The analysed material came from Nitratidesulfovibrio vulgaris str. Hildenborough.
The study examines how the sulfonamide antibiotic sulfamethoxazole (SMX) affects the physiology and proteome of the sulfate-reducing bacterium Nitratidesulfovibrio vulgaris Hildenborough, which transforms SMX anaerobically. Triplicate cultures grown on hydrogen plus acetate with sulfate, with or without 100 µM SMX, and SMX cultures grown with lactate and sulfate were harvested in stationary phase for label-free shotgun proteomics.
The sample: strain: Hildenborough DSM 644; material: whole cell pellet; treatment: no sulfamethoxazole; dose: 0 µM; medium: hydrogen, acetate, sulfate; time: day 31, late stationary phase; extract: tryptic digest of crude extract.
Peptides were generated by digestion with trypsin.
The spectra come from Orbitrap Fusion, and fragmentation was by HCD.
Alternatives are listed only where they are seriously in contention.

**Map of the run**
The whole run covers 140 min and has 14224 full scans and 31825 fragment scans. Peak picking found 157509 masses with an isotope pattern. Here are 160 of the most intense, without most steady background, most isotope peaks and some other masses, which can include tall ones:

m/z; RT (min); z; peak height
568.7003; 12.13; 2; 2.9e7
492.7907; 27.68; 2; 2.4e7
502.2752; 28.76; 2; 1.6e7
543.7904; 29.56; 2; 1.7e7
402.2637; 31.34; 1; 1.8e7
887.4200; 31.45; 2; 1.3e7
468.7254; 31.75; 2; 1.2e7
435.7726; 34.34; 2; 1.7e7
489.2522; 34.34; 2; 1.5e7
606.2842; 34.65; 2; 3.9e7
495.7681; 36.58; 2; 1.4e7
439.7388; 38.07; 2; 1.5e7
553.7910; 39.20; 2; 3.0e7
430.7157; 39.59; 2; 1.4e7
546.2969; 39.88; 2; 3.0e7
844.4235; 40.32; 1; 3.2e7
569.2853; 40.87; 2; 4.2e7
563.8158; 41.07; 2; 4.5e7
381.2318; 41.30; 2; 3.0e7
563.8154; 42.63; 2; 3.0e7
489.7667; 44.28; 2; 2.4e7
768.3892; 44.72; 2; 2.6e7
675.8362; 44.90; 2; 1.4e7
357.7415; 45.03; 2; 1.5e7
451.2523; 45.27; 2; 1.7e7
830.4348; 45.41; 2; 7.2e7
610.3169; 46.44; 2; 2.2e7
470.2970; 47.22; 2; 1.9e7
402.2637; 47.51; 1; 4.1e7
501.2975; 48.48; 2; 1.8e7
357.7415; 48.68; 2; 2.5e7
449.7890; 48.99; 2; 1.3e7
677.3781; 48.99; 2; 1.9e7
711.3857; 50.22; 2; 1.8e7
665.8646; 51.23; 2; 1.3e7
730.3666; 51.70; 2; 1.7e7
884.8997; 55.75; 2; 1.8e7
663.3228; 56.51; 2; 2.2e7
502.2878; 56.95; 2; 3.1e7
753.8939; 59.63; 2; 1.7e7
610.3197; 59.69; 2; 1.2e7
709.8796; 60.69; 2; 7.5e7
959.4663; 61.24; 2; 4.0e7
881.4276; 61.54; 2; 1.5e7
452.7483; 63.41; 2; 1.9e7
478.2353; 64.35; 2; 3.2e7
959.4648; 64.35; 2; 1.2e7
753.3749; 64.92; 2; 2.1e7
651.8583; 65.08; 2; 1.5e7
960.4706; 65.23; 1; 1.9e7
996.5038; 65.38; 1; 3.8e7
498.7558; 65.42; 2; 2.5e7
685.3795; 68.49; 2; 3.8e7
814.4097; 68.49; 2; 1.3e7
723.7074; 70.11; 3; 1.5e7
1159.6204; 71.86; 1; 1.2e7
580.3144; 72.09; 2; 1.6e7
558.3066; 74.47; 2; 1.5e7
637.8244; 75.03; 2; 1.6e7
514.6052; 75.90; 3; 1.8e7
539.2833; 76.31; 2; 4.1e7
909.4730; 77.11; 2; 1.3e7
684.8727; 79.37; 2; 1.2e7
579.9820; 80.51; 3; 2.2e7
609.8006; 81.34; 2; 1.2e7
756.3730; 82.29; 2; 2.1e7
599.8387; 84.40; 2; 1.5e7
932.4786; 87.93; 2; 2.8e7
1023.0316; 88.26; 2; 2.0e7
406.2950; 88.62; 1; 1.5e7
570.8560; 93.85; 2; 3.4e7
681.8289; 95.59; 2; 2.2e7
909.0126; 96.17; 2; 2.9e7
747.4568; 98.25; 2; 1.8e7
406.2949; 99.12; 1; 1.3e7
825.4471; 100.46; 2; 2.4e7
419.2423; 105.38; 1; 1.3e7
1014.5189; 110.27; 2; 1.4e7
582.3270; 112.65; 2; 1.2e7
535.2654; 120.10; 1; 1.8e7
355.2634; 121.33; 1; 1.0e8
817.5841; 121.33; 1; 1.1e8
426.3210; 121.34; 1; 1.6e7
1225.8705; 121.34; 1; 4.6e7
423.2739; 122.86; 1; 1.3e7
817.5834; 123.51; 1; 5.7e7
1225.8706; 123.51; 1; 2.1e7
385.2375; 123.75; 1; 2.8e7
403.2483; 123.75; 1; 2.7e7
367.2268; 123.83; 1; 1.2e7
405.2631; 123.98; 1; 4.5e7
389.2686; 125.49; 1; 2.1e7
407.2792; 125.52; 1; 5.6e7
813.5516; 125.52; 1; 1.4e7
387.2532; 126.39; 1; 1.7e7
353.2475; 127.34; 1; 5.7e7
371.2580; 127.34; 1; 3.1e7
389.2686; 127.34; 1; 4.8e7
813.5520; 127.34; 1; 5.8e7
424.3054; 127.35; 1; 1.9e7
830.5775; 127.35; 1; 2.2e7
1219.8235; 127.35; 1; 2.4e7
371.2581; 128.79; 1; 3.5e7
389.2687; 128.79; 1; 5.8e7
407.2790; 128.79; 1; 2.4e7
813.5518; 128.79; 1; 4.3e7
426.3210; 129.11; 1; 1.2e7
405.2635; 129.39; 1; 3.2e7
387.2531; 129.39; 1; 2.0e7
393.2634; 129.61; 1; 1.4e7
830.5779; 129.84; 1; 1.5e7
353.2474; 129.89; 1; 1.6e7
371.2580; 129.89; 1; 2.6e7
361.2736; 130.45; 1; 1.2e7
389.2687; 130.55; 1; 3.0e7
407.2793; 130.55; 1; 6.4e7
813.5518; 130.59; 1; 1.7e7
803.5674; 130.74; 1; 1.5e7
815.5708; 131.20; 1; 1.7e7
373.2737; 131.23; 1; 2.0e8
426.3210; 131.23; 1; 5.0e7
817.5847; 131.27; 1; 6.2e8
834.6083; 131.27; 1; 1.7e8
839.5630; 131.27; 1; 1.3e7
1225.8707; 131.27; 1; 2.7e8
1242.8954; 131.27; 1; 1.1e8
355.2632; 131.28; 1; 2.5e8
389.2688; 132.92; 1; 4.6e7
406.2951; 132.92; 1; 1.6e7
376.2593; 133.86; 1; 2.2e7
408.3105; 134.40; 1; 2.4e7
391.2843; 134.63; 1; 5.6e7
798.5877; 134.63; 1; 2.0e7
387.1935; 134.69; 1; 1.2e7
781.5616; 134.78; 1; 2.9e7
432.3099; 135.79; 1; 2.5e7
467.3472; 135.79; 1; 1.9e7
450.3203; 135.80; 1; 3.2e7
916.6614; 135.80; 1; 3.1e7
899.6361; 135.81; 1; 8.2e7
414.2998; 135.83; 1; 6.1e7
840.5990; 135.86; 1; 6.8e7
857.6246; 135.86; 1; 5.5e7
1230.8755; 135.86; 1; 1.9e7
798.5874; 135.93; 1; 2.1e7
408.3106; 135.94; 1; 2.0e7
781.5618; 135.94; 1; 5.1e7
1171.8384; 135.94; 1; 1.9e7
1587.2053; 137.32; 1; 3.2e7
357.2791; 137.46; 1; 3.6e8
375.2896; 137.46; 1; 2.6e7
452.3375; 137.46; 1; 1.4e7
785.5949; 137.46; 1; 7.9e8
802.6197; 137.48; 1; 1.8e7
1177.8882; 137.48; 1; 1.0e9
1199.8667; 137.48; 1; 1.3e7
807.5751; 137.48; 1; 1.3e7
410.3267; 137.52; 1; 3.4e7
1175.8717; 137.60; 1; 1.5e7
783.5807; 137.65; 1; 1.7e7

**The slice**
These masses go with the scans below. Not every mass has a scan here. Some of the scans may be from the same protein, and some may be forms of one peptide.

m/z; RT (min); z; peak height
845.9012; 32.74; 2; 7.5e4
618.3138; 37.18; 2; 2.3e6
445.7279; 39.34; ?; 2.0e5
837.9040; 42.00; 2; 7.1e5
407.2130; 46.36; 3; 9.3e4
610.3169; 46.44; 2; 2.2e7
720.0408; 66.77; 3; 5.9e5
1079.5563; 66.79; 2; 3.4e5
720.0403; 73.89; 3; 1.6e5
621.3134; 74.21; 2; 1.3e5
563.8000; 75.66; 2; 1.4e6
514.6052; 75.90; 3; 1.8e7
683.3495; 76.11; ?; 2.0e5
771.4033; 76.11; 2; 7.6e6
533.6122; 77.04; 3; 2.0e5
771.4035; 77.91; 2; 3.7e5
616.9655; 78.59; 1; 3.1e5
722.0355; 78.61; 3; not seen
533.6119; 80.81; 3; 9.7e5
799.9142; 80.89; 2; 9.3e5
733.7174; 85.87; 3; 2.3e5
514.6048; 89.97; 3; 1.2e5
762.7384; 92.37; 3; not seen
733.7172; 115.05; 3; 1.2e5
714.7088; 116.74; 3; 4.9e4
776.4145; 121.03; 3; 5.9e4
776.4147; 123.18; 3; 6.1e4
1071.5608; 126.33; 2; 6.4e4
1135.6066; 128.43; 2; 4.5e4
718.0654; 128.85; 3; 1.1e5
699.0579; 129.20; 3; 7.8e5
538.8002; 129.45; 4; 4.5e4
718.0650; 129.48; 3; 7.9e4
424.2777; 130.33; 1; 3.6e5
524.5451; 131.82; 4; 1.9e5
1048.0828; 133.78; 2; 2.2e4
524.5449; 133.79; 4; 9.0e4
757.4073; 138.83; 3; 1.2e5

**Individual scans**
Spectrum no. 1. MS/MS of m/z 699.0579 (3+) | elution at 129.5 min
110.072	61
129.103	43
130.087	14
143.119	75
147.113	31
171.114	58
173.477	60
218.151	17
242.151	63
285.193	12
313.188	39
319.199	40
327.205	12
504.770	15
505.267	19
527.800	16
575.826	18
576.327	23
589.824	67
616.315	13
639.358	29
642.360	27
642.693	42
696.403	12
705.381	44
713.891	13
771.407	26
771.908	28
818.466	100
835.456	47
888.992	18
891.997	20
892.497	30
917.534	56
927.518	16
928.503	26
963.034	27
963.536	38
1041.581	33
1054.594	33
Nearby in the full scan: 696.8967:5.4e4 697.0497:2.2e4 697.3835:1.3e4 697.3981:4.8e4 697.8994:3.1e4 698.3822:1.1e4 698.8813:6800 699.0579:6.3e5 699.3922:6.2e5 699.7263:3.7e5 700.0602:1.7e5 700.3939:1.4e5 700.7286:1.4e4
Sequences that fit:
1) AVAALKDVC[Carbamidomethyl]IHVISLADTAK	0.99
Interpreted peaks:
m/z 147.113: y1
m/z 218.151: y2
m/z 319.199: y3
m/z 505.267: y5
m/z 705.381: y7
m/z 818.466: y8
m/z 917.534: y9
m/z 1054.594: y10
m/z 527.800: y10(2+)
m/z 713.891: y13(2+)
m/z 771.407: y14(2+)
m/z 835.456: y15(2+)
m/z 891.997: y16(2+)
m/z 927.518: y17(2+)
m/z 963.034: y18(2+)
m/z 642.360: y18(3+)
m/z 171.114: b2
m/z 242.151: b3
m/z 313.188: b4
m/z 928.503: b9
m/z 1041.581: b10
m/z 589.824: b11(2+)
m/z 639.358: b12(2+)
m/z 888.992: b17(2+)
m/z 129.103: y1-18
m/z 130.087: y1-17
m/z 575.826: y11-17(2+)
m/z 143.119: a2
m/z 285.193: a4
m/z 110.072: immonium H
m/z 576.327: y11-17(2+) M+1
m/z 642.693: y18(3+) M+1
m/z 771.908: y14(2+) M+1
m/z 892.497: y16(2+) M+1
m/z 963.536: y18(2+) M+1

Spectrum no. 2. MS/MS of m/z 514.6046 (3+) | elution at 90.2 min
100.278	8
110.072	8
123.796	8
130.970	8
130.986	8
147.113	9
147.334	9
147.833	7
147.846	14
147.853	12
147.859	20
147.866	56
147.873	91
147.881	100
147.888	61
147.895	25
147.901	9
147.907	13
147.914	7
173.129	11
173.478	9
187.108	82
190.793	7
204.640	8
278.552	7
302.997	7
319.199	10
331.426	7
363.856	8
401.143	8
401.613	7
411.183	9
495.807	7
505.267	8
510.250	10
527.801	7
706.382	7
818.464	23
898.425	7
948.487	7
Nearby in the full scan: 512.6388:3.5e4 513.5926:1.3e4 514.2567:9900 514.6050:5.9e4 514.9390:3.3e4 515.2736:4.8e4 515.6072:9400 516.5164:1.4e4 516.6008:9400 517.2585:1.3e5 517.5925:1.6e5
Relative to scan 1, the neutral mass is about 553.36 Da lighter. Recurring here: scan 1's y1, y3, y5, y8 and y10(2+).
Sequences that fit:
1) DVC[Carbamidomethyl]IHVISLADTAK	0.90
Interpreted peaks:
m/z 147.113: y1
m/z 319.199: y3
m/z 505.267: y5
m/z 818.464: y8
m/z 527.801: y10(2+)
m/z 187.108: a2
m/z 411.183: int. C[Carbamidomethyl]IH
m/z 510.250: int. VC[Carbamidomethyl]IH
m/z 110.072: immonium H

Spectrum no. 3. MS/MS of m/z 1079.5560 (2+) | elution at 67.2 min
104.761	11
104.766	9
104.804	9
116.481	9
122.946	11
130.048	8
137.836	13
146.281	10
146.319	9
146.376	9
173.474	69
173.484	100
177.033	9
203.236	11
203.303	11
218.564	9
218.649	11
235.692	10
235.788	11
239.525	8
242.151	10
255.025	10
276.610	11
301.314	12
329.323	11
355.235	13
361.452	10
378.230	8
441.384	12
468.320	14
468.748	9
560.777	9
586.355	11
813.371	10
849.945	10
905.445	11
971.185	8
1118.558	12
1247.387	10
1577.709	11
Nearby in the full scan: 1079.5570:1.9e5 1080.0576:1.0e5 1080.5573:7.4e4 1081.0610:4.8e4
Sequences that fit:
1) AAVILISDGEANVGM[Oxidation]DPVTAAK	0.90
Interpreted peaks:
m/z 586.355: y6
m/z 905.445: y9
m/z 1118.558: y11
m/z 1577.709: y16
m/z 242.151: b3
m/z 355.235: b4
m/z 468.320: b5

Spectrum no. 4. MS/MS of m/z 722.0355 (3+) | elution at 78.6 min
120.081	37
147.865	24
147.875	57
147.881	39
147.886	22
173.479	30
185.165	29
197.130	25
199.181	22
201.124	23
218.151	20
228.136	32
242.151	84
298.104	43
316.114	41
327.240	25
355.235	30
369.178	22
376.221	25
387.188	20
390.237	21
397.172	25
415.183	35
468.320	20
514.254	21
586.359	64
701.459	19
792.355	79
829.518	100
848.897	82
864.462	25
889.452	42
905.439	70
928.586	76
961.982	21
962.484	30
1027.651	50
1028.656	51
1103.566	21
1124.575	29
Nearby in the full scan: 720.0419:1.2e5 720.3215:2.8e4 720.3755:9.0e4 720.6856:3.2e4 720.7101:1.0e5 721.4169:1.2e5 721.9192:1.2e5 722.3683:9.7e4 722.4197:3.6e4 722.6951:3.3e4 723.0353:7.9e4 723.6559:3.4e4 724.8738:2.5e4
Sequences that fit:
1) AAVILISDGEANVGMDPVTAAK, carrying a sodium ion in place of a proton (+21.982 Da) at an undetermined site	0.40
Interpreted peaks:
m/z 218.151: y2
m/z 390.237: y4
m/z 586.359: y6
m/z 889.452: y9
m/z 792.355: y16(2+)
m/z 848.897: y17(2+)
m/z 905.439: y18(2+)
m/z 961.982: y19(2+)
m/z 242.151: b3
m/z 355.235: b4
m/z 468.320: b5
m/z 201.124: y2-17
m/z 327.240: a4
m/z 962.484: y19(2+) M+1

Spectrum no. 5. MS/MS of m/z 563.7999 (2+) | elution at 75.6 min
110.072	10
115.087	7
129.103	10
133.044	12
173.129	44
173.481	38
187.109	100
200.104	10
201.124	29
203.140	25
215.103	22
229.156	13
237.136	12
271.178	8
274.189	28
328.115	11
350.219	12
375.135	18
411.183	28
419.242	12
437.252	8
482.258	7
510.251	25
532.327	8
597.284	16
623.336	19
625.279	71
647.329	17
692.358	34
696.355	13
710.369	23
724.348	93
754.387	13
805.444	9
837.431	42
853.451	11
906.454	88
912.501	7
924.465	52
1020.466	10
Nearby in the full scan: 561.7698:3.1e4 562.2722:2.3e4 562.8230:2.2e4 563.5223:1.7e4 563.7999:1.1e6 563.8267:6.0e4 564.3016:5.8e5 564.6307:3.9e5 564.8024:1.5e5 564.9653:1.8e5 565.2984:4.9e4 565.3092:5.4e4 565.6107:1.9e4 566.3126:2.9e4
Sequences that fit:
1) DVC[Carbamidomethyl]IHVISLA	0.99
Interpreted peaks:
m/z 203.140: y2
m/z 912.501: y8
m/z 215.103: b2
m/z 375.135: b3
m/z 625.279: b5
m/z 724.348: b6
m/z 837.431: b7
m/z 924.465: b8
m/z 906.454: b8-18
m/z 187.109: a2
m/z 597.284: a5
m/z 696.355: a6
m/z 173.129: int. IS-28
m/z 201.124: int. IS
m/z 237.136: int. HV
m/z 350.219: int. IHV
m/z 411.183: int. C[Carbamidomethyl]IH
m/z 437.252: int. HVIS
m/z 510.251: int. VC[Carbamidomethyl]IH
m/z 110.072: immonium H
m/z 133.044: immonium C(cam)

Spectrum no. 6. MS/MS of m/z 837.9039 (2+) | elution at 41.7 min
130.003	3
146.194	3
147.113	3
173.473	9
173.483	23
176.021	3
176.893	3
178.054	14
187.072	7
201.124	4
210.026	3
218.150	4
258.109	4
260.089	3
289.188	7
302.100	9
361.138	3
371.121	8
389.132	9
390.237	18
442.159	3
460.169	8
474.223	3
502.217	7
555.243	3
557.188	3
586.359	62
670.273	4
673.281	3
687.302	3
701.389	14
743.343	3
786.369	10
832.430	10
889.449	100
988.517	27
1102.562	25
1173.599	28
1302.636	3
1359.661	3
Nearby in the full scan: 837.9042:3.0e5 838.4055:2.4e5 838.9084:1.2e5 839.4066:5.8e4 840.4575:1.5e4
Sequences that fit:
1) ISDGEANVGMDPVTAAK	0.99
Interpreted peaks:
m/z 147.113: y1
m/z 218.150: y2
m/z 289.188: y3
m/z 390.237: y4
m/z 586.359: y6
m/z 701.389: y7
m/z 832.430: y8
m/z 889.449: y9
m/z 988.517: y10
m/z 1102.562: y11
m/z 1173.599: y12
m/z 1302.636: y13
m/z 1359.661: y14
m/z 201.124: b2
m/z 502.217: b5
m/z 687.302: b7
m/z 786.369: b8
m/z 555.243: b6-18
m/z 670.273: b7-17
m/z 474.223: a5
m/z 187.072: int. GE
m/z 258.109: int. GEA
m/z 260.089: int. SDG
m/z 302.100: int. DGE
m/z 389.132: int. SDGE

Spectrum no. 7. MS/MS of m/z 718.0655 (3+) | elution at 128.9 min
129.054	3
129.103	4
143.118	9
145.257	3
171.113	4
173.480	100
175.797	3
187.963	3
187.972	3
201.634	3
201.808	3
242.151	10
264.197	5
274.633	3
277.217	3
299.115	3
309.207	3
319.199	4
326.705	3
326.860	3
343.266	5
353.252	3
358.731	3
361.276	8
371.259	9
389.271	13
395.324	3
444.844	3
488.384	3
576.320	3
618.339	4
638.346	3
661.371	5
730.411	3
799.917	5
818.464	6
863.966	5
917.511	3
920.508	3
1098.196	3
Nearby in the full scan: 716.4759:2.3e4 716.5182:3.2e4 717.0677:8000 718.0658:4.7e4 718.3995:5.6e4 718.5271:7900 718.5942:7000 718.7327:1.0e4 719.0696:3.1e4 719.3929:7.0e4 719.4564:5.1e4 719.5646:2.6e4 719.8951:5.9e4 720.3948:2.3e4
Sequences that fit:
1) AVAALKDVC[Carbamidomethyl]IH[Carbamidomethyl]VISLADTAK	0.35
2) AVAALKD[Carbamidomethyl]VC[Carbamidomethyl]IHVISLADTAK	0.05
Interpreted peaks under the best match:
m/z 319.199: y3
m/z 818.464: y8
m/z 799.917: y14(2+)
m/z 863.966: y15(2+)
m/z 920.508: y16(2+)
m/z 171.113: b2
m/z 242.151: b3
m/z 917.511: b17(2+)
m/z 129.103: y1-18
m/z 143.118: a2

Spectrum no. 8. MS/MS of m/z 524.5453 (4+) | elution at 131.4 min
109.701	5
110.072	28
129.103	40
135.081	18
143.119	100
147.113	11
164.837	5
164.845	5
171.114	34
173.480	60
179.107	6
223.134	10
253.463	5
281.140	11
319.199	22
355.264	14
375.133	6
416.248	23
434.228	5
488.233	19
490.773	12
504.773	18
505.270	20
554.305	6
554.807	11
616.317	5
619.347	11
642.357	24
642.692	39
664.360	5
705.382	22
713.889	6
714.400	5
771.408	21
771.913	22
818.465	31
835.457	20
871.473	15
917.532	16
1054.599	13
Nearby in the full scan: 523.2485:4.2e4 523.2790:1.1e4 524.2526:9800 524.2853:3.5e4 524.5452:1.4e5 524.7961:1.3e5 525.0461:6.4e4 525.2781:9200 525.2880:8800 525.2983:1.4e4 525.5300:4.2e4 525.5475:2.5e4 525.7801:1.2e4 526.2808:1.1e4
Same neutral mass as scan 1, at another charge, but 2 min later. Shared peaks include that scan's y7, y8, y9, y10, y13(2+), y14(2+), y15(2+) and y18(3+).
Sequences that fit:
1) AVAALKDVC[Carbamidomethyl]IHVISLADTAK	0.99
Interpreted peaks:
m/z 147.113: y1
m/z 319.199: y3
m/z 434.228: y4
m/z 505.270: y5
m/z 705.382: y7
m/z 818.465: y8
m/z 917.532: y9
m/z 1054.599: y10
m/z 664.360: y12(2+)
m/z 713.889: y13(2+)
m/z 771.408: y14(2+)
m/z 835.457: y15(2+)
m/z 642.357: y18(3+)
m/z 171.114: b2
m/z 129.103: y1-18
m/z 488.233: y5-17
m/z 143.119: a2
m/z 375.133: int. DVC[Carbamidomethyl]
m/z 110.072: immonium H
m/z 642.692: y18(3+) M+1
m/z 771.913: y14(2+) M+1

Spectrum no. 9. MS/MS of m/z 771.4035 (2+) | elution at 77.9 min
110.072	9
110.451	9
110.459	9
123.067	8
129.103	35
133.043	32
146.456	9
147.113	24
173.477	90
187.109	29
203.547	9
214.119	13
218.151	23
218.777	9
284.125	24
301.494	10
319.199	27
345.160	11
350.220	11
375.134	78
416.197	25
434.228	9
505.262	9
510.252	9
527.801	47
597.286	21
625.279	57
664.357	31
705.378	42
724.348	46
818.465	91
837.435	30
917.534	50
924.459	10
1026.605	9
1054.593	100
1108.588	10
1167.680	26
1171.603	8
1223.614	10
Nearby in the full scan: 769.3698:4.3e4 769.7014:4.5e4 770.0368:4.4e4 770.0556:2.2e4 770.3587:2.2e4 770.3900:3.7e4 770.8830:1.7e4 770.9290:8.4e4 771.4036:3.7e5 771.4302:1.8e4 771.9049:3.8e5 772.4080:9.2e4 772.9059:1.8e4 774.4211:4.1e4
The same neutral mass as scan 2, in a different charge state, but 12 min earlier. Recurring here: that scan's y1, y3, y5, y8 and y10(2+).
Sequences that fit:
1) DVC[Carbamidomethyl]IHVISLADTAK	0.99
Interpreted peaks:
m/z 147.113: y1
m/z 218.151: y2
m/z 319.199: y3
m/z 434.228: y4
m/z 505.262: y5
m/z 705.378: y7
m/z 818.465: y8
m/z 917.534: y9
m/z 1054.593: y10
m/z 527.801: y10(2+)
m/z 1167.680: y11
m/z 664.357: y12(2+)
m/z 375.134: b3
m/z 625.279: b5
m/z 724.348: b6
m/z 837.435: b7
m/z 924.459: b8
m/z 1108.588: b10
m/z 1223.614: b11
m/z 129.103: y1-18
m/z 187.109: a2
m/z 597.286: a5
m/z 350.220: int. IHV
m/z 510.252: int. VC[Carbamidomethyl]IH
m/z 110.072: immonium H
m/z 133.043: immonium C(cam)

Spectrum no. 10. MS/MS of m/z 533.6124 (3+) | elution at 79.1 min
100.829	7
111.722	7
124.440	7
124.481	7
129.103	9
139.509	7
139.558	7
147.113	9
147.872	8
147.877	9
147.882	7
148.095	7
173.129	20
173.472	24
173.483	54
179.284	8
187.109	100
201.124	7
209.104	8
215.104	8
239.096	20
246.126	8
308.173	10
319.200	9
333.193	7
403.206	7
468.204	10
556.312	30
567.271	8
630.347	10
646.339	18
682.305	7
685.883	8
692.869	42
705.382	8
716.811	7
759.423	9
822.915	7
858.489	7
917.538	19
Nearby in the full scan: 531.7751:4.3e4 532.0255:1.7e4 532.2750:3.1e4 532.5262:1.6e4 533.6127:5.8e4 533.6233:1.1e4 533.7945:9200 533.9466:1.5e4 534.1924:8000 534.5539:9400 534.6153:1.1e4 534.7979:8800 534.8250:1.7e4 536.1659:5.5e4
Sequences that fit:
1) DVC[Carbamidomethyl]IH[Carbamidomethyl]VISLADTAK	0.40
Interpreted peaks:
m/z 147.113: y1
m/z 319.200: y3
m/z 705.382: y7
m/z 917.538: y9
m/z 556.312: y10(2+)
m/z 692.869: y12(2+)
m/z 215.104: b2
m/z 682.305: b5
m/z 129.103: y1-18
m/z 201.124: y2-17
m/z 209.104: y4-17(2+)
m/z 187.109: a2
m/z 308.173: int. IH[Carbamidomethyl]
m/z 468.204: int. C[Carbamidomethyl]IH[Carbamidomethyl]
m/z 567.271: int. VC[Carbamidomethyl]IH[Carbamidomethyl]

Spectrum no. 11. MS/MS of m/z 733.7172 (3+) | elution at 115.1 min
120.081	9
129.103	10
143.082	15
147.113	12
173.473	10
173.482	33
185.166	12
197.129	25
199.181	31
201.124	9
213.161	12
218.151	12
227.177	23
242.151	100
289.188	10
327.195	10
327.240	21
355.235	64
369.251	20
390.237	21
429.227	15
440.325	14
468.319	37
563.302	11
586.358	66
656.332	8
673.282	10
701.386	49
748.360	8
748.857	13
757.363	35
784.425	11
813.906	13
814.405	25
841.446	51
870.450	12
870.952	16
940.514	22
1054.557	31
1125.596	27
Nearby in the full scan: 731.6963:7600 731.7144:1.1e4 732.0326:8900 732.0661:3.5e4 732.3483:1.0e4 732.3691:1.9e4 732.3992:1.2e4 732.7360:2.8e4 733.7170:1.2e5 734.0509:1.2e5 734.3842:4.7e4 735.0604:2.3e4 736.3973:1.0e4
Sequences that fit: unknown

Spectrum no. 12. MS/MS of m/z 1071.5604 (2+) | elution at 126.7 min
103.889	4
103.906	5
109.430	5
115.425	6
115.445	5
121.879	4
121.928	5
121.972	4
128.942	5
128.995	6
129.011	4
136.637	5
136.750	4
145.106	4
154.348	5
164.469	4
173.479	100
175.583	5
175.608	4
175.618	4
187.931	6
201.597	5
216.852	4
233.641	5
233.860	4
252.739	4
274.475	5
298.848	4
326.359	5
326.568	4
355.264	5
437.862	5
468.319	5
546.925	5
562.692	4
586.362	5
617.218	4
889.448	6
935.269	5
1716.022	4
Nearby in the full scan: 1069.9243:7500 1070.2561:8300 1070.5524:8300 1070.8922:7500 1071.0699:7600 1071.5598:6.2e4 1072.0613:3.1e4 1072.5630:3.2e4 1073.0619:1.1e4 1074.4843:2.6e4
Relative to scan 3, the neutral mass is about 15.99 Da lighter. Recurring here: scan 3's b5 and y6. Shifted by that mass: that scan's y9 to 889.448.
Sequences that fit:
1) AAVILISDGEANVGMDPVTAAK	0.60
Interpreted peaks:
m/z 586.362: y6
m/z 889.448: y9
m/z 468.319: b5

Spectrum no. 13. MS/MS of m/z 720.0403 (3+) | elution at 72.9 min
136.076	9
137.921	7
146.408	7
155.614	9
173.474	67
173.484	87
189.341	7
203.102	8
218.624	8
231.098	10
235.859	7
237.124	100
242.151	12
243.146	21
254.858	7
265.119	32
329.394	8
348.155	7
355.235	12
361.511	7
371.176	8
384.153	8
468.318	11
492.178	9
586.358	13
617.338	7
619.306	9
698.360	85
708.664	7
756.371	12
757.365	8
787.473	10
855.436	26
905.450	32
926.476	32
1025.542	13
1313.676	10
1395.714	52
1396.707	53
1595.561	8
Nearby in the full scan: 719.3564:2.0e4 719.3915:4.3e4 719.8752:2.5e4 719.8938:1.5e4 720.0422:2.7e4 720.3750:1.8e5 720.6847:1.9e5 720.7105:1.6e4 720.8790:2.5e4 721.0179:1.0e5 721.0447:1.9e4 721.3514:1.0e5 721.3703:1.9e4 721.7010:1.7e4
The same neutral mass as scan 3, in a different charge state, but 6 min later. The peaks in common include scan 3's b3, b4, b5, y6 and y9.
Sequences that fit:
1) AAVILISDGEANVGM[Oxidation]DPVTAAK	0.60
Interpreted peaks:
m/z 586.358: y6
m/z 905.450: y9
m/z 242.151: b3
m/z 355.235: b4
m/z 468.318: b5
Further peaks fit a co-eluting peptide: TYTEGGGVPC[Carbamidomethyl]LVAVHQDATGK [z=3] - b2 265.119, y6 619.306, y7 756.371, y8 855.436, y9 926.476, y10 1025.542, y13 1395.714

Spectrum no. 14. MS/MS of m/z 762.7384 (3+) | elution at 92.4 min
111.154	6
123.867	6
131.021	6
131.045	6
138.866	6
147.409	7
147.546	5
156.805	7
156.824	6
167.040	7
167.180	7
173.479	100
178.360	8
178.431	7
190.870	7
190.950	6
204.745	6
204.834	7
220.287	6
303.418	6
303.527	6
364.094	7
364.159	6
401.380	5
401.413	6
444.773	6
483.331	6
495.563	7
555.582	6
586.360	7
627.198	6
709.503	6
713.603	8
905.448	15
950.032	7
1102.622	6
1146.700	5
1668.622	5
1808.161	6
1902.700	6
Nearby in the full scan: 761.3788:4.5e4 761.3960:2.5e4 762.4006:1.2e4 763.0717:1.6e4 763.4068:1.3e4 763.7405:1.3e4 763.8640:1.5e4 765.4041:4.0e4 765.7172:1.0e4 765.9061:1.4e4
Against scan 3, this peptide measures about 128.10 Da heavier. Recurring here: that scan's y6 and y9. Moved by the same mass: that scan's b4 to 483.331 (b5 here).
Sequences that fit:
1) KAAVILISDGEANVGM[Oxidation]DPVTAAK	0.60
Interpreted peaks:
m/z 586.360: y6
m/z 905.448: y9
m/z 483.331: b5
m/z 709.503: b7

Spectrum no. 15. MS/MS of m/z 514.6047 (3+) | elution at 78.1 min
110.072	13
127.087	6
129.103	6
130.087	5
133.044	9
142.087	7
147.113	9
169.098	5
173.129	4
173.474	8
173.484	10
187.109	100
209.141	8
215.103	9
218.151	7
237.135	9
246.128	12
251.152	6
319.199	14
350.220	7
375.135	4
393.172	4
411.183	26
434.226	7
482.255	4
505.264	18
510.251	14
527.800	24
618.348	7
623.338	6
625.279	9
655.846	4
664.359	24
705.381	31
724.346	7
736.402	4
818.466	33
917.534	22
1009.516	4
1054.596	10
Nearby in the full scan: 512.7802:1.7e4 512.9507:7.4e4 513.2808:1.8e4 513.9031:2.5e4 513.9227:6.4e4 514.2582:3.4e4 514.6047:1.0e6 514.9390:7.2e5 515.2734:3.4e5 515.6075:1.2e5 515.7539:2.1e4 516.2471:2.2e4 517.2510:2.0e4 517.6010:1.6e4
The same neutral mass as scan 9, in a different charge state and at about the same time. Recurring here: scan 9's y4, y5, y7, y8, y9, y10, y10(2+) and y12(2+).
Sequences that fit:
1) DVC[Carbamidomethyl]IHVISLADTAK	0.99
Interpreted peaks:
m/z 147.113: y1
m/z 218.151: y2
m/z 319.199: y3
m/z 434.226: y4
m/z 505.264: y5
m/z 618.348: y6
m/z 705.381: y7
m/z 818.466: y8
m/z 917.534: y9
m/z 1054.596: y10
m/z 527.800: y10(2+)
m/z 664.359: y12(2+)
m/z 215.103: b2
m/z 375.135: b3
m/z 625.279: b5
m/z 724.346: b6
m/z 129.103: y1-18
m/z 130.087: y1-17
m/z 655.846: y12-17(2+)
m/z 187.109: a2
m/z 209.141: int. HV-28
m/z 237.135: int. HV
m/z 251.152: int. IH
m/z 350.220: int. IHV
m/z 411.183: int. C[Carbamidomethyl]IH
m/z 510.251: int. VC[Carbamidomethyl]IH
m/z 110.072: immonium H
m/z 133.044: immonium C(cam)

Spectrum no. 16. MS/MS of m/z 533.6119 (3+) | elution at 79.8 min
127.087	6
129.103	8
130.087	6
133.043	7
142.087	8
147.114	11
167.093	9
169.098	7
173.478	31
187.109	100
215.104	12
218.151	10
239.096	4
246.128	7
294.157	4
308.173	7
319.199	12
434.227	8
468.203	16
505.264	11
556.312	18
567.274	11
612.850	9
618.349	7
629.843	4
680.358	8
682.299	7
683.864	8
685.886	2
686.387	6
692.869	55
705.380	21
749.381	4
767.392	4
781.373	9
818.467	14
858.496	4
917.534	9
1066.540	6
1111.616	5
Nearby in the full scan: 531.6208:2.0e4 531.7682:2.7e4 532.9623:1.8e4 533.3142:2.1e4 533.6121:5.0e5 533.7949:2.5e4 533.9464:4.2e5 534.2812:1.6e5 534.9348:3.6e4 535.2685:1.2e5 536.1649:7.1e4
Relative to scan 9, this peptide measures about 57.02 Da heavier. The peaks in common include that scan's y1, y2, y3, y4, y5, y7, y8 and y9. Moved by the same mass, divided by the ion's charge: scan 9's b5 to 682.299, b6 to 781.373, y10 to 1111.616, y10(2+) to 556.312, y12(2+) to 692.869.
Sequences that fit:
1) DVC[Carbamidomethyl]IH[Carbamidomethyl]VISLADTAK	0.90
Interpreted peaks:
m/z 147.114: y1
m/z 218.151: y2
m/z 319.199: y3
m/z 434.227: y4
m/z 505.264: y5
m/z 618.349: y6
m/z 705.380: y7
m/z 818.467: y8
m/z 917.534: y9
m/z 1111.616: y10
m/z 556.312: y10(2+)
m/z 612.850: y11(2+)
m/z 692.869: y12(2+)
m/z 215.104: b2
m/z 682.299: b5
m/z 781.373: b6
m/z 129.103: y1-18
m/z 130.087: y1-17
m/z 683.864: y12-18(2+)
m/z 187.109: a2
m/z 294.157: int. H[Carbamidomethyl]V
m/z 308.173: int. IH[Carbamidomethyl]
m/z 468.203: int. C[Carbamidomethyl]IH[Carbamidomethyl]
m/z 567.274: int. VC[Carbamidomethyl]IH[Carbamidomethyl]
m/z 133.043: immonium C(cam)

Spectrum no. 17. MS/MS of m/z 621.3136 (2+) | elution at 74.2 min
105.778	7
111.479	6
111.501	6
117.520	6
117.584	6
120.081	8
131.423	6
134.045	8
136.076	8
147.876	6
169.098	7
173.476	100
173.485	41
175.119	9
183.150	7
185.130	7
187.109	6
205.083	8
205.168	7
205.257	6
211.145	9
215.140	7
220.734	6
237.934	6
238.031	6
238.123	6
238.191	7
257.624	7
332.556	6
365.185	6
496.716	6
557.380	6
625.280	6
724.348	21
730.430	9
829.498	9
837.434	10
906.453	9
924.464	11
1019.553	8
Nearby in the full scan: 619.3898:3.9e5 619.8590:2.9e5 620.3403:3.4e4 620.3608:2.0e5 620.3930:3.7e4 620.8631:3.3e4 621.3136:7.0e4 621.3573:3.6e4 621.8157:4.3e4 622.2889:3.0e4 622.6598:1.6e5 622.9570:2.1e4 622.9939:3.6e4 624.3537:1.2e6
Compared with scan 5, the neutral mass is about 115.03 Da heavier. Recurring here: that scan's b5, b6, b7 and b8.
Sequences that fit:
1) DVC[Carbamidomethyl]IHVISLAD	0.99
Interpreted peaks:
m/z 134.045: y1
m/z 205.083: y2
m/z 625.280: b5
m/z 724.348: b6
m/z 837.434: b7
m/z 924.464: b8
m/z 906.453: b8-18
m/z 187.109: a2

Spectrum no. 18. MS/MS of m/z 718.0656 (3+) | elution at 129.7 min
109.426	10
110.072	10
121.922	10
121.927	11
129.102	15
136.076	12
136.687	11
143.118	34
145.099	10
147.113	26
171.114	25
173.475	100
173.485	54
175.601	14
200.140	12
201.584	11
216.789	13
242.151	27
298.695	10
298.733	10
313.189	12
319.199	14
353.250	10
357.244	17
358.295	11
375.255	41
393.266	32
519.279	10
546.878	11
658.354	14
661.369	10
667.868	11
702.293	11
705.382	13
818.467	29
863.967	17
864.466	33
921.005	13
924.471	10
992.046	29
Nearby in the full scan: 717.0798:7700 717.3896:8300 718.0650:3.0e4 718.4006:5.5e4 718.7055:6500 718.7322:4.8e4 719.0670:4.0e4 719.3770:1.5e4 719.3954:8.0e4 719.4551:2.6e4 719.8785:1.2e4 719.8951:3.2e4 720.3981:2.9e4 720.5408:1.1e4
Sequences that fit:
1) AVAALKDVC[Carbamidomethyl]IH[Carbamidomethyl]VISLADTAK	0.30
Interpreted peaks:
m/z 147.113: y1
m/z 319.199: y3
m/z 705.382: y7
m/z 818.467: y8
m/z 863.967: y15(2+)
m/z 661.369: y18(3+)
m/z 171.114: b2
m/z 242.151: b3
m/z 313.189: b4
m/z 667.868: b12(2+)
m/z 129.102: y1-18
m/z 200.140: y2-18
m/z 143.118: a2
m/z 110.072: immonium H
m/z 864.466: y15(2+) M+1

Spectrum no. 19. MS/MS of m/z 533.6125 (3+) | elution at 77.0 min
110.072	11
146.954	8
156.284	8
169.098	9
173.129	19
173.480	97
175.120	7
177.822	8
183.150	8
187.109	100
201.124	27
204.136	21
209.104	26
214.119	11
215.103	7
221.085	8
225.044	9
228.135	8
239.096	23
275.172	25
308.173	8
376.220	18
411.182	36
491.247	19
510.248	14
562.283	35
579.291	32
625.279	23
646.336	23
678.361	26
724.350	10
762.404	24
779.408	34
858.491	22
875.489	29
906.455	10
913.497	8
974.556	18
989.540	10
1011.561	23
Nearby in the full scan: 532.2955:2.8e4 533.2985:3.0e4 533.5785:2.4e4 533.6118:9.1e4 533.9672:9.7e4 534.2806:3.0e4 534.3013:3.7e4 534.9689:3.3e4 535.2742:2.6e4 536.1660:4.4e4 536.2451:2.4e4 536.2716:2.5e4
Sequences that fit: no reliable match

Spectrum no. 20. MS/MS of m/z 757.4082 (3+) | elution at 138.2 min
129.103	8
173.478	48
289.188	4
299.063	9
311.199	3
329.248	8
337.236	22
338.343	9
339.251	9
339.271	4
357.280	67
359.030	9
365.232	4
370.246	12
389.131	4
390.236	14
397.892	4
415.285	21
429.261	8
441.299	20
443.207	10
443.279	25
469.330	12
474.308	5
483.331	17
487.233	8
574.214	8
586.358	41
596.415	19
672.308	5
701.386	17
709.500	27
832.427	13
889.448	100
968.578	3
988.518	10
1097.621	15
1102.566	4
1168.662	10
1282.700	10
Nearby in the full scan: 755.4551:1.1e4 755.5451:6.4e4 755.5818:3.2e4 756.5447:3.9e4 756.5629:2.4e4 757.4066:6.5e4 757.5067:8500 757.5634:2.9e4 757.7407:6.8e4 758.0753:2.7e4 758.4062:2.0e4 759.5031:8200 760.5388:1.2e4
Compared with scan 6, this peptide measures about 595.41 Da heavier. The peaks in common include scan 6's y3, y4, y6, y7, y8, y9, y10 and y11. Shifted by that mass: scan 6's b5 to 1097.621 (b11 here), b7 to 1282.700 (b13 here).
Sequences that fit:
1) KAAVILISDGEANVGMDPVTAAK	0.99
Interpreted peaks:
m/z 289.188: y3
m/z 390.236: y4
m/z 586.358: y6
m/z 701.386: y7
m/z 832.427: y8
m/z 889.448: y9
m/z 988.518: y10
m/z 1102.566: y11
m/z 370.246: b4
m/z 483.331: b5
m/z 596.415: b6
m/z 709.500: b7
m/z 968.578: b10
m/z 1097.621: b11
m/z 1168.662: b12
m/z 1282.700: b13
m/z 129.103: y1-18
m/z 389.131: int. SDGE

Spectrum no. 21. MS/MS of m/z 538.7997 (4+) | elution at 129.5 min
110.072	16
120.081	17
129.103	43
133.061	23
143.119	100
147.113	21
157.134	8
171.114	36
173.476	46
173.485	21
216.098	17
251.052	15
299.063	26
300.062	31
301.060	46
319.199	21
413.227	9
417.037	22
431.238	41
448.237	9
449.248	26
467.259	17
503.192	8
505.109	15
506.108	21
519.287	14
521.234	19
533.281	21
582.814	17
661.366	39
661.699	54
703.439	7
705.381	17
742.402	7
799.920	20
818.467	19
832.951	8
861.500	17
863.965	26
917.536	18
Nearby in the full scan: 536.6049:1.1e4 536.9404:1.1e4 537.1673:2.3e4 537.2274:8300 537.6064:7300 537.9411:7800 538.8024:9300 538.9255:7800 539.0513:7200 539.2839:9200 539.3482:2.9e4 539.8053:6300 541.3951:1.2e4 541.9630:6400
Sequences that fit:
1) AVAALKDVC[Carbamidomethyl]IH[Carbamidomethyl]VISLADTAK	0.35
Interpreted peaks:
m/z 147.113: y1
m/z 319.199: y3
m/z 705.381: y7
m/z 818.467: y8
m/z 917.536: y9
m/z 742.402: y13(2+)
m/z 799.920: y14(2+)
m/z 863.965: y15(2+)
m/z 661.366: y18(3+)
m/z 171.114: b2
m/z 129.103: y1-18
m/z 143.119: a2
m/z 110.072: immonium H
m/z 661.699: y18(3+) M+1

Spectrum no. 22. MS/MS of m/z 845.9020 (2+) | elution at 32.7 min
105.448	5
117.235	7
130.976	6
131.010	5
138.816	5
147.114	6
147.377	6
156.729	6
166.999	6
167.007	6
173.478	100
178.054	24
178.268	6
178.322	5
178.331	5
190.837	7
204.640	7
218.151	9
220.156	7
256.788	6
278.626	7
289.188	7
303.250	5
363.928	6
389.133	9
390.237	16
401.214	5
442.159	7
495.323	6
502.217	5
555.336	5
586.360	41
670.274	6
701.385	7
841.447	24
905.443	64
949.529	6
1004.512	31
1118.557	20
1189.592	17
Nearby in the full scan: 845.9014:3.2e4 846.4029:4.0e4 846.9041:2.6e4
Compared with scan 6, the neutral mass is about 16.00 Da heavier. Shared peaks include scan 6's b5, y1, y2, y3, y4, y6 and y7. Moved by the same mass: scan 6's y9 to 905.443, y10 to 1004.512, y11 to 1118.557, y12 to 1189.592.
Sequences that fit:
1) ISDGEANVGM[Oxidation]DPVTAAK	0.99
Interpreted peaks:
m/z 147.114: y1
m/z 218.151: y2
m/z 289.188: y3
m/z 390.237: y4
m/z 586.360: y6
m/z 701.385: y7
m/z 905.443: y9
m/z 1004.512: y10
m/z 1118.557: y11
m/z 1189.592: y12
m/z 502.217: b5
m/z 841.447: y9-64
m/z 670.274: b7-17
m/z 389.133: int. SDGE

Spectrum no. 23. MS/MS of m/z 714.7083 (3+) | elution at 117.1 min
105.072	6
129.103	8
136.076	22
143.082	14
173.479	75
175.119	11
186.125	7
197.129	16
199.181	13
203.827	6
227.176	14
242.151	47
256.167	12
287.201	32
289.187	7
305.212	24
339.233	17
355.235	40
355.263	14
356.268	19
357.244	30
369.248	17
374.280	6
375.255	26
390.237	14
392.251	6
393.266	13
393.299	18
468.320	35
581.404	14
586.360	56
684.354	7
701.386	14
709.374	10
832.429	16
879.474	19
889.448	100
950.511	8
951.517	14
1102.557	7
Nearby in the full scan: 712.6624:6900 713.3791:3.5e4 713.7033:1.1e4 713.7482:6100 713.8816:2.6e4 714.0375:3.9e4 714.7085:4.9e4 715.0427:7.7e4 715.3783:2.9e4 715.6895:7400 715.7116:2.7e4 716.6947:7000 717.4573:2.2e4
Compared with scan 3, this peptide measures about 15.99 Da lighter. The peaks in common include that scan's b3, b4, b5 and y6. Moved by the same mass: that scan's y9 to 889.448, y11 to 1102.557.
Sequences that fit:
1) AAVILISDGEANVGMDPVTAAK	0.99
Interpreted peaks:
m/z 289.187: y3
m/z 390.237: y4
m/z 586.360: y6
m/z 701.386: y7
m/z 832.429: y8
m/z 889.448: y9
m/z 1102.557: y11
m/z 143.082: b2
m/z 242.151: b3
m/z 355.235: b4
m/z 468.320: b5
m/z 581.404: b6
m/z 129.103: y1-18
m/z 684.354: y7-17
m/z 951.517: b10-18
m/z 197.129: int. PV
m/z 199.181: int. IL-28
m/z 227.176: int. IL

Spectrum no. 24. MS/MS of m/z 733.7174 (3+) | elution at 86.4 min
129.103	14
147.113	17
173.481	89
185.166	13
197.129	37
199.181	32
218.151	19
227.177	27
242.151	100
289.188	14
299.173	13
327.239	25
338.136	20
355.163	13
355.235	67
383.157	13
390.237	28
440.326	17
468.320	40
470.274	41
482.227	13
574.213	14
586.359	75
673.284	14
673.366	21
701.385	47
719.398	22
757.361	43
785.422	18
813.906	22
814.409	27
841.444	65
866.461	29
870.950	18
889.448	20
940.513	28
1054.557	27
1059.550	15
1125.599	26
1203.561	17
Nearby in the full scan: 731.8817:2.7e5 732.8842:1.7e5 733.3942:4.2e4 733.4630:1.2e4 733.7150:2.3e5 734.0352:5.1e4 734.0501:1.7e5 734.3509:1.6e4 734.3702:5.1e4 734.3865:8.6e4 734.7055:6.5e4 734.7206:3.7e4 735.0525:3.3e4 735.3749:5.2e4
Sequences that fit: no peptide assigned

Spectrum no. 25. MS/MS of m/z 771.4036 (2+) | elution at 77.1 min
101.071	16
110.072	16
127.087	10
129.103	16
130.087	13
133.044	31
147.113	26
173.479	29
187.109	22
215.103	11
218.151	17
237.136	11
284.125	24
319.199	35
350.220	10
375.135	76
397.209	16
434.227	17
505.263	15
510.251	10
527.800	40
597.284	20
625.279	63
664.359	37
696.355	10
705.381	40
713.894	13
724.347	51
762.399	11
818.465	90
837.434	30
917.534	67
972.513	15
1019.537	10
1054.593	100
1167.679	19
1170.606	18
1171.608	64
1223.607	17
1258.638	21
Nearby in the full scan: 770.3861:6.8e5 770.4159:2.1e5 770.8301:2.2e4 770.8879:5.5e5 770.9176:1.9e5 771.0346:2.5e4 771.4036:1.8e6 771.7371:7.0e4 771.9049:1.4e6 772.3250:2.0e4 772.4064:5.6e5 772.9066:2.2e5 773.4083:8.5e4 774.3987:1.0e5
Same precursor as scan 9. The peaks in common include scan 9's y5, y7, y8, y9, y10, y10(2+), y11 and y12(2+).
Sequences that fit:
1) DVC[Carbamidomethyl]IHVISLADTAK	0.99
Interpreted peaks:
m/z 147.113: y1
m/z 218.151: y2
m/z 319.199: y3
m/z 434.227: y4
m/z 505.263: y5
m/z 705.381: y7
m/z 818.465: y8
m/z 917.534: y9
m/z 1054.593: y10
m/z 527.800: y10(2+)
m/z 1167.679: y11
m/z 664.359: y12(2+)
m/z 713.894: y13(2+)
m/z 215.103: b2
m/z 375.135: b3
m/z 625.279: b5
m/z 724.347: b6
m/z 837.434: b7
m/z 1223.607: b11
m/z 129.103: y1-18
m/z 130.087: y1-17
m/z 1019.537: b9-18
m/z 187.109: a2
m/z 597.284: a5
m/z 696.355: a6
m/z 762.399: prec-18(2+)
m/z 237.136: int. HV
m/z 350.220: int. IHV
m/z 510.251: int. VC[Carbamidomethyl]IH
m/z 110.072: immonium H
m/z 133.044: immonium C(cam)

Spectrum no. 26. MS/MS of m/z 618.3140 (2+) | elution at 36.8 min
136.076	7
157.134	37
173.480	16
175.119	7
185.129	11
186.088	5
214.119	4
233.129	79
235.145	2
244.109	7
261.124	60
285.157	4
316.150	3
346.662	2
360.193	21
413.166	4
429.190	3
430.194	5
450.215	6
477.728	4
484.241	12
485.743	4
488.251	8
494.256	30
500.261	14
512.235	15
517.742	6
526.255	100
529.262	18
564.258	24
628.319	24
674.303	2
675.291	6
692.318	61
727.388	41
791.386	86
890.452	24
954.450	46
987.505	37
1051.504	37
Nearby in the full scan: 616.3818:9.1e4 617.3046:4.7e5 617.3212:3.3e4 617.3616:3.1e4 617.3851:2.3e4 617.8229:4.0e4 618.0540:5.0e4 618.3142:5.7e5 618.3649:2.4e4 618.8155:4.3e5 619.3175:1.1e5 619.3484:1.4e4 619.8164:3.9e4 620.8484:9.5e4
Sequences that fit:
1) ALPYVQNM[Oxidation]QR	0.99
Interpreted peaks:
m/z 175.119: y1
m/z 450.215: y3
m/z 564.258: y4
m/z 692.318: y5
m/z 346.662: y5(2+)
m/z 791.386: y6
m/z 954.450: y7
m/z 477.728: y7(2+)
m/z 1051.504: y8
m/z 526.255: y8(2+)
m/z 185.129: b2
m/z 500.261: y4-64
m/z 628.319: y5-64
m/z 675.291: y5-17
m/z 727.388: y6-64
m/z 890.452: y7-64
m/z 987.505: y8-64
m/z 494.256: y8-64(2+)
m/z 517.742: y8-17(2+)
m/z 157.134: a2
m/z 233.129: int. PY-28
m/z 261.124: int. PY
m/z 360.193: int. PYV
m/z 488.251: int. PYVQ
m/z 136.076: immonium Y

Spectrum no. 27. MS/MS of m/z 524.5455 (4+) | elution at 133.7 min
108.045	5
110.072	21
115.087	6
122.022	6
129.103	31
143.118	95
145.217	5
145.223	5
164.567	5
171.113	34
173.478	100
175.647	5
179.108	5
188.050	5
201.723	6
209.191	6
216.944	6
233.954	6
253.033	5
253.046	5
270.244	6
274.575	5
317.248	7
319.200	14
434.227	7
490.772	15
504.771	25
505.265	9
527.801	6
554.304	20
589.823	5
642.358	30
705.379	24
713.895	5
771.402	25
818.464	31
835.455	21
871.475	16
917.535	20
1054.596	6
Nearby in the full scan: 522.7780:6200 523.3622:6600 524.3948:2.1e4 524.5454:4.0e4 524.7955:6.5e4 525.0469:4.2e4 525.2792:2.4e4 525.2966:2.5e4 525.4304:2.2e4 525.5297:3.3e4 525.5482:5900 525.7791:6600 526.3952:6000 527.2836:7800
Same precursor as scan 8, but 2 min later. Recurring here: that scan's y7, y8, y9, y10, y13(2+), y14(2+), y15(2+) and y18(3+).
Sequences that fit:
1) AVAALKDVC[Carbamidomethyl]IHVISLADTAK	0.99
Interpreted peaks:
m/z 319.200: y3
m/z 434.227: y4
m/z 505.265: y5
m/z 705.379: y7
m/z 818.464: y8
m/z 917.535: y9
m/z 1054.596: y10
m/z 527.801: y10(2+)
m/z 713.895: y13(2+)
m/z 771.402: y14(2+)
m/z 835.455: y15(2+)
m/z 642.358: y18(3+)
m/z 171.113: b2
m/z 589.823: b11(2+)
m/z 129.103: y1-18
m/z 143.118: a2
m/z 110.072: immonium H

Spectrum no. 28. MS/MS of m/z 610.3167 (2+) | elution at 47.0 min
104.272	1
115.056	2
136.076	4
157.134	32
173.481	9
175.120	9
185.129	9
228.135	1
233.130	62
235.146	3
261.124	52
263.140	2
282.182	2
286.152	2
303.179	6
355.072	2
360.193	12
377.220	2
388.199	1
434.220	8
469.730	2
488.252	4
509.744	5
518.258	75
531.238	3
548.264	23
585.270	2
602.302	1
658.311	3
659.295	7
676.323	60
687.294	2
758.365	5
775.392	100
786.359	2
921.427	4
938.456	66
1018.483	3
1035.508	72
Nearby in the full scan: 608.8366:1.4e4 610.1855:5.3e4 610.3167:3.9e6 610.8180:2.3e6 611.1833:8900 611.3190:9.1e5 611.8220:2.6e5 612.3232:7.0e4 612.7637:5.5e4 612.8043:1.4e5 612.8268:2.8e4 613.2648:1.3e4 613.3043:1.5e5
Compared with scan 26, the neutral mass is about 15.99 Da lighter. Shared peaks include scan 26's b2 and y1. Shifted by that mass: that scan's y3 to 434.220, y4 to 548.264, y5 to 676.323, y6 to 775.392, y7 to 938.456.
Sequences that fit:
1) ALPYVQNMQR	0.99
Interpreted peaks:
m/z 175.120: y1
m/z 303.179: y2
m/z 434.220: y3
m/z 548.264: y4
m/z 676.323: y5
m/z 775.392: y6
m/z 388.199: y6(2+)
m/z 938.456: y7
m/z 469.730: y7(2+)
m/z 1035.508: y8
m/z 518.258: y8(2+)
m/z 185.129: b2
m/z 282.182: b3
m/z 286.152: y2-17
m/z 531.238: y4-17
m/z 659.295: y5-17
m/z 758.365: y6-17
m/z 921.427: y7-17
m/z 1018.483: y8-17
m/z 509.744: y8-17(2+)
m/z 157.134: a2
m/z 228.135: int. VQ
m/z 233.130: int. PY-28
m/z 235.146: int. YV-28
m/z 261.124: int. PY
m/z 263.140: int. YV
m/z 360.193: int. PYV
m/z 488.252: int. PYVQ
m/z 136.076: immonium Y

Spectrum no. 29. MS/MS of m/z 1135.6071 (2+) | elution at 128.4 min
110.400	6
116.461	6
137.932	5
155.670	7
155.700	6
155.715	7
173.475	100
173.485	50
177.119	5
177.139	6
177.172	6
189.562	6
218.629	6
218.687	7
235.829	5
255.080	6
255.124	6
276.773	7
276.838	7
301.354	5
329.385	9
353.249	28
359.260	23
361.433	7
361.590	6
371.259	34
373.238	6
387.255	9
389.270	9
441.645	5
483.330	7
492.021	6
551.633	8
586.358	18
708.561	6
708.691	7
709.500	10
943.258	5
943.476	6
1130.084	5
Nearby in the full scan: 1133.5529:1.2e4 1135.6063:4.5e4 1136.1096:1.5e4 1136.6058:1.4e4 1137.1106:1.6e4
Same neutral mass as scan 20, in a different charge state, but 10 min earlier. The peaks in common include scan 20's b5, b7 and y6.
Sequences that fit:
1) KAAVILISDGEANVGMDPVTAAK	0.60
Interpreted peaks:
m/z 586.358: y6
m/z 483.330: b5
m/z 709.500: b7

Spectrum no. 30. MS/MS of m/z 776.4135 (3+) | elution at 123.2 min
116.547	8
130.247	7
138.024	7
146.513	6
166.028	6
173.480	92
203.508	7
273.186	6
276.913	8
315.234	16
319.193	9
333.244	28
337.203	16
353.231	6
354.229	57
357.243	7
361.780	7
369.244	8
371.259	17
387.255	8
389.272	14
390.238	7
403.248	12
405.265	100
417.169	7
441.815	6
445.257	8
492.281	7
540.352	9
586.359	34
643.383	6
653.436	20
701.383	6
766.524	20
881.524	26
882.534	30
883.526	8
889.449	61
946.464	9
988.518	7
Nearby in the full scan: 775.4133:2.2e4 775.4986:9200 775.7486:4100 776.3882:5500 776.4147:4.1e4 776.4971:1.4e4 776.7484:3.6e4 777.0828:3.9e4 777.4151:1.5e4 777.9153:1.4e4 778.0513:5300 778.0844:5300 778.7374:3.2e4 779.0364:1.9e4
Sequences that fit:
1) [Carbamidomethyl]-KAAVILISDGEANVGMDPVTAAK	0.25
2) K[Carbamidomethyl]AAVILISDGEANVGMDPVTAAK	0.05
Interpreted peaks under the best match:
m/z 390.238: y4
m/z 586.359: y6
m/z 701.383: y7
m/z 889.449: y9
m/z 988.518: y10
m/z 540.352: b5
m/z 653.436: b6
m/z 766.524: b7

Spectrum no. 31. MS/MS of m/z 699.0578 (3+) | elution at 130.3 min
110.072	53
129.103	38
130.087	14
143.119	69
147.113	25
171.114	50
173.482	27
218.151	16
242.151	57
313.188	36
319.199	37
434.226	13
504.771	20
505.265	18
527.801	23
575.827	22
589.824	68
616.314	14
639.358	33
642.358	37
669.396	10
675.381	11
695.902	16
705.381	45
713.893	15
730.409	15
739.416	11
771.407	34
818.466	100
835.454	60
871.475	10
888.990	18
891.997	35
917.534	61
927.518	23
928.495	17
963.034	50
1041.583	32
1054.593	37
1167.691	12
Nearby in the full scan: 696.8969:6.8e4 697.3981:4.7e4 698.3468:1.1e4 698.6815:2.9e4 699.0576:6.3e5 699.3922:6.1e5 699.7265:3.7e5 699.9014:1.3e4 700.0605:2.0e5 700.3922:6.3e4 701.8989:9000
The same precursor as scan 1. Shared peaks include that scan's y10(2+), y13(2+), y14(2+), y15(2+), y16(2+), y17(2+), y18(2+) and y18(3+).
Sequences that fit:
1) AVAALKDVC[Carbamidomethyl]IHVISLADTAK	0.99
Interpreted peaks:
m/z 147.113: y1
m/z 218.151: y2
m/z 319.199: y3
m/z 434.226: y4
m/z 505.265: y5
m/z 705.381: y7
m/z 818.466: y8
m/z 917.534: y9
m/z 1054.593: y10
m/z 527.801: y10(2+)
m/z 713.893: y13(2+)
m/z 771.407: y14(2+)
m/z 835.454: y15(2+)
m/z 891.997: y16(2+)
m/z 927.518: y17(2+)
m/z 963.034: y18(2+)
m/z 642.358: y18(3+)
m/z 675.381: y19(3+)
m/z 171.114: b2
m/z 242.151: b3
m/z 313.188: b4
m/z 669.396: b7
m/z 928.495: b9
m/z 1041.583: b10
m/z 589.824: b11(2+)
m/z 639.358: b12(2+)
m/z 695.902: b13(2+)
m/z 739.416: b14(2+)
m/z 888.990: b17(2+)
m/z 129.103: y1-18
m/z 130.087: y1-17
m/z 575.827: y11-17(2+)
m/z 730.409: b14-18(2+)
m/z 143.119: a2
m/z 110.072: immonium H

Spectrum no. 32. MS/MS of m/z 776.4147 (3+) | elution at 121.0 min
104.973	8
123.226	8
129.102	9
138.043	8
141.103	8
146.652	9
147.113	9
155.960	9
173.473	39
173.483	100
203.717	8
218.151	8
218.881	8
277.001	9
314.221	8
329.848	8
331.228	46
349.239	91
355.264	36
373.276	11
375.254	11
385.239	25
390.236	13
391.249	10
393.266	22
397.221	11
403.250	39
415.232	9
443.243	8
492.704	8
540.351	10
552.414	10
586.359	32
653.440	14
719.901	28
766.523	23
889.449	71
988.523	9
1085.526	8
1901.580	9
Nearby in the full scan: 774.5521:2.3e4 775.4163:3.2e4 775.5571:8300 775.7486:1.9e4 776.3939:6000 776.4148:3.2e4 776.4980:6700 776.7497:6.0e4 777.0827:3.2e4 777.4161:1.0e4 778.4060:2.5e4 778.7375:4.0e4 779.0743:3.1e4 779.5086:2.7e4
Sequences that fit: no confident match

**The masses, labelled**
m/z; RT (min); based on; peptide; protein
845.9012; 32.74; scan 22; ISDGEANVGM[Oxidation]DPVTAAK; OmpA family protein (Q72C62)
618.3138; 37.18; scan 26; ALPYVQNM[Oxidation]QR; OmpA family protein (Q72C62)
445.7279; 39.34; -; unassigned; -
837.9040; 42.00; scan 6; ISDGEANVGMDPVTAAK; OmpA family protein (Q72C62)
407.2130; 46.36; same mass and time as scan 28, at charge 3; ALPYVQNMQR; OmpA family protein (Q72C62)
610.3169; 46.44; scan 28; ALPYVQNMQR; OmpA family protein (Q72C62)
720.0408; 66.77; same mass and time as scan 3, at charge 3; AAVILISDGEANVGM[Oxidation]DPVTAAK; OmpA family protein (Q72C62)
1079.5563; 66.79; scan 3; AAVILISDGEANVGM[Oxidation]DPVTAAK; OmpA family protein (Q72C62)
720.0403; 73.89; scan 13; AAVILISDGEANVGM[Oxidation]DPVTAAK (uncertain); OmpA family protein (Q72C62), if the peptide is right
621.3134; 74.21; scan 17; DVC[Carbamidomethyl]IHVISLAD; OmpA family protein (Q72C62)
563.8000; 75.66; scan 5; DVC[Carbamidomethyl]IHVISLA; OmpA family protein (Q72C62)
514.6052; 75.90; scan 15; DVC[Carbamidomethyl]IHVISLADTAK; OmpA family protein (Q72C62)
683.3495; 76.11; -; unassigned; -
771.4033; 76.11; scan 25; DVC[Carbamidomethyl]IHVISLADTAK; OmpA family protein (Q72C62)
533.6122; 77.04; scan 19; unassigned; -
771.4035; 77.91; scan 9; DVC[Carbamidomethyl]IHVISLADTAK; OmpA family protein (Q72C62)
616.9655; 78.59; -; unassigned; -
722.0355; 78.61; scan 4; AAVILISDGEANVGMDPVTAAK with a sodium ion in place of a proton (+21.982 Da); the site is not settled (only a guess); OmpA family protein (Q72C62), if the peptide is right
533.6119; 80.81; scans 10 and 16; DVC[Carbamidomethyl]IH[Carbamidomethyl]VISLADTAK; OmpA family protein (Q72C62)
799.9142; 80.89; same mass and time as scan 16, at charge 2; DVC[Carbamidomethyl]IH[Carbamidomethyl]VISLADTAK; OmpA family protein (Q72C62)
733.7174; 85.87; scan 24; unassigned; -
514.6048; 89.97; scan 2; DVC[Carbamidomethyl]IHVISLADTAK; OmpA family protein (Q72C62)
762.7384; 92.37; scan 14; KAAVILISDGEANVGM[Oxidation]DPVTAAK (uncertain); OmpA family protein (Q72C62), if the peptide is right
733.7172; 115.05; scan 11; unassigned; -
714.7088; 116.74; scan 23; AAVILISDGEANVGMDPVTAAK; OmpA family protein (Q72C62)
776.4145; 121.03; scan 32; unassigned; -
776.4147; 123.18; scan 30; [Carbamidomethyl]-KAAVILISDGEANVGMDPVTAAK (only a guess); OmpA family protein (Q72C62), if the peptide is right
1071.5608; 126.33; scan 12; AAVILISDGEANVGMDPVTAAK (uncertain); OmpA family protein (Q72C62), if the peptide is right
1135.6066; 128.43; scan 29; KAAVILISDGEANVGMDPVTAAK (uncertain); OmpA family protein (Q72C62), if the peptide is right
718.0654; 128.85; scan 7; AVAALKDVC[Carbamidomethyl]IH[Carbamidomethyl]VISLADTAK (only a guess); OmpA family protein (Q72C62), if the peptide is right
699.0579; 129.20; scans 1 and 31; AVAALKDVC[Carbamidomethyl]IHVISLADTAK; OmpA family protein (Q72C62)
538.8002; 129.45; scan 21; AVAALKDVC[Carbamidomethyl]IH[Carbamidomethyl]VISLADTAK (only a guess); OmpA family protein (Q72C62), if the peptide is right
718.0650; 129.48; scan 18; AVAALKDVC[Carbamidomethyl]IH[Carbamidomethyl]VISLADTAK (only a guess); OmpA family protein (Q72C62), if the peptide is right
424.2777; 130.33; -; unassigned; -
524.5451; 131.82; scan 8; AVAALKDVC[Carbamidomethyl]IHVISLADTAK; OmpA family protein (Q72C62)
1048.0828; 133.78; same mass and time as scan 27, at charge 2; AVAALKDVC[Carbamidomethyl]IHVISLADTAK; OmpA family protein (Q72C62)
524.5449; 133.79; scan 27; AVAALKDVC[Carbamidomethyl]IHVISLADTAK; OmpA family protein (Q72C62)
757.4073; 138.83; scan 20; KAAVILISDGEANVGMDPVTAAK; OmpA family protein (Q72C62)

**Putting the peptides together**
- Scans 1, 2, 3, 5, 6, 8, 9, 15, 16, 17, 20, 22, 23, 25, 26, 27, 28 and 31: 8 peptides of OmpA family protein (DVU_1422, Q72C62). These scans cover residues 142-194 of its 357 residues. Scans 4, 7, 10, 12, 13, 14, 18, 21, 29 and 30 may belong here too.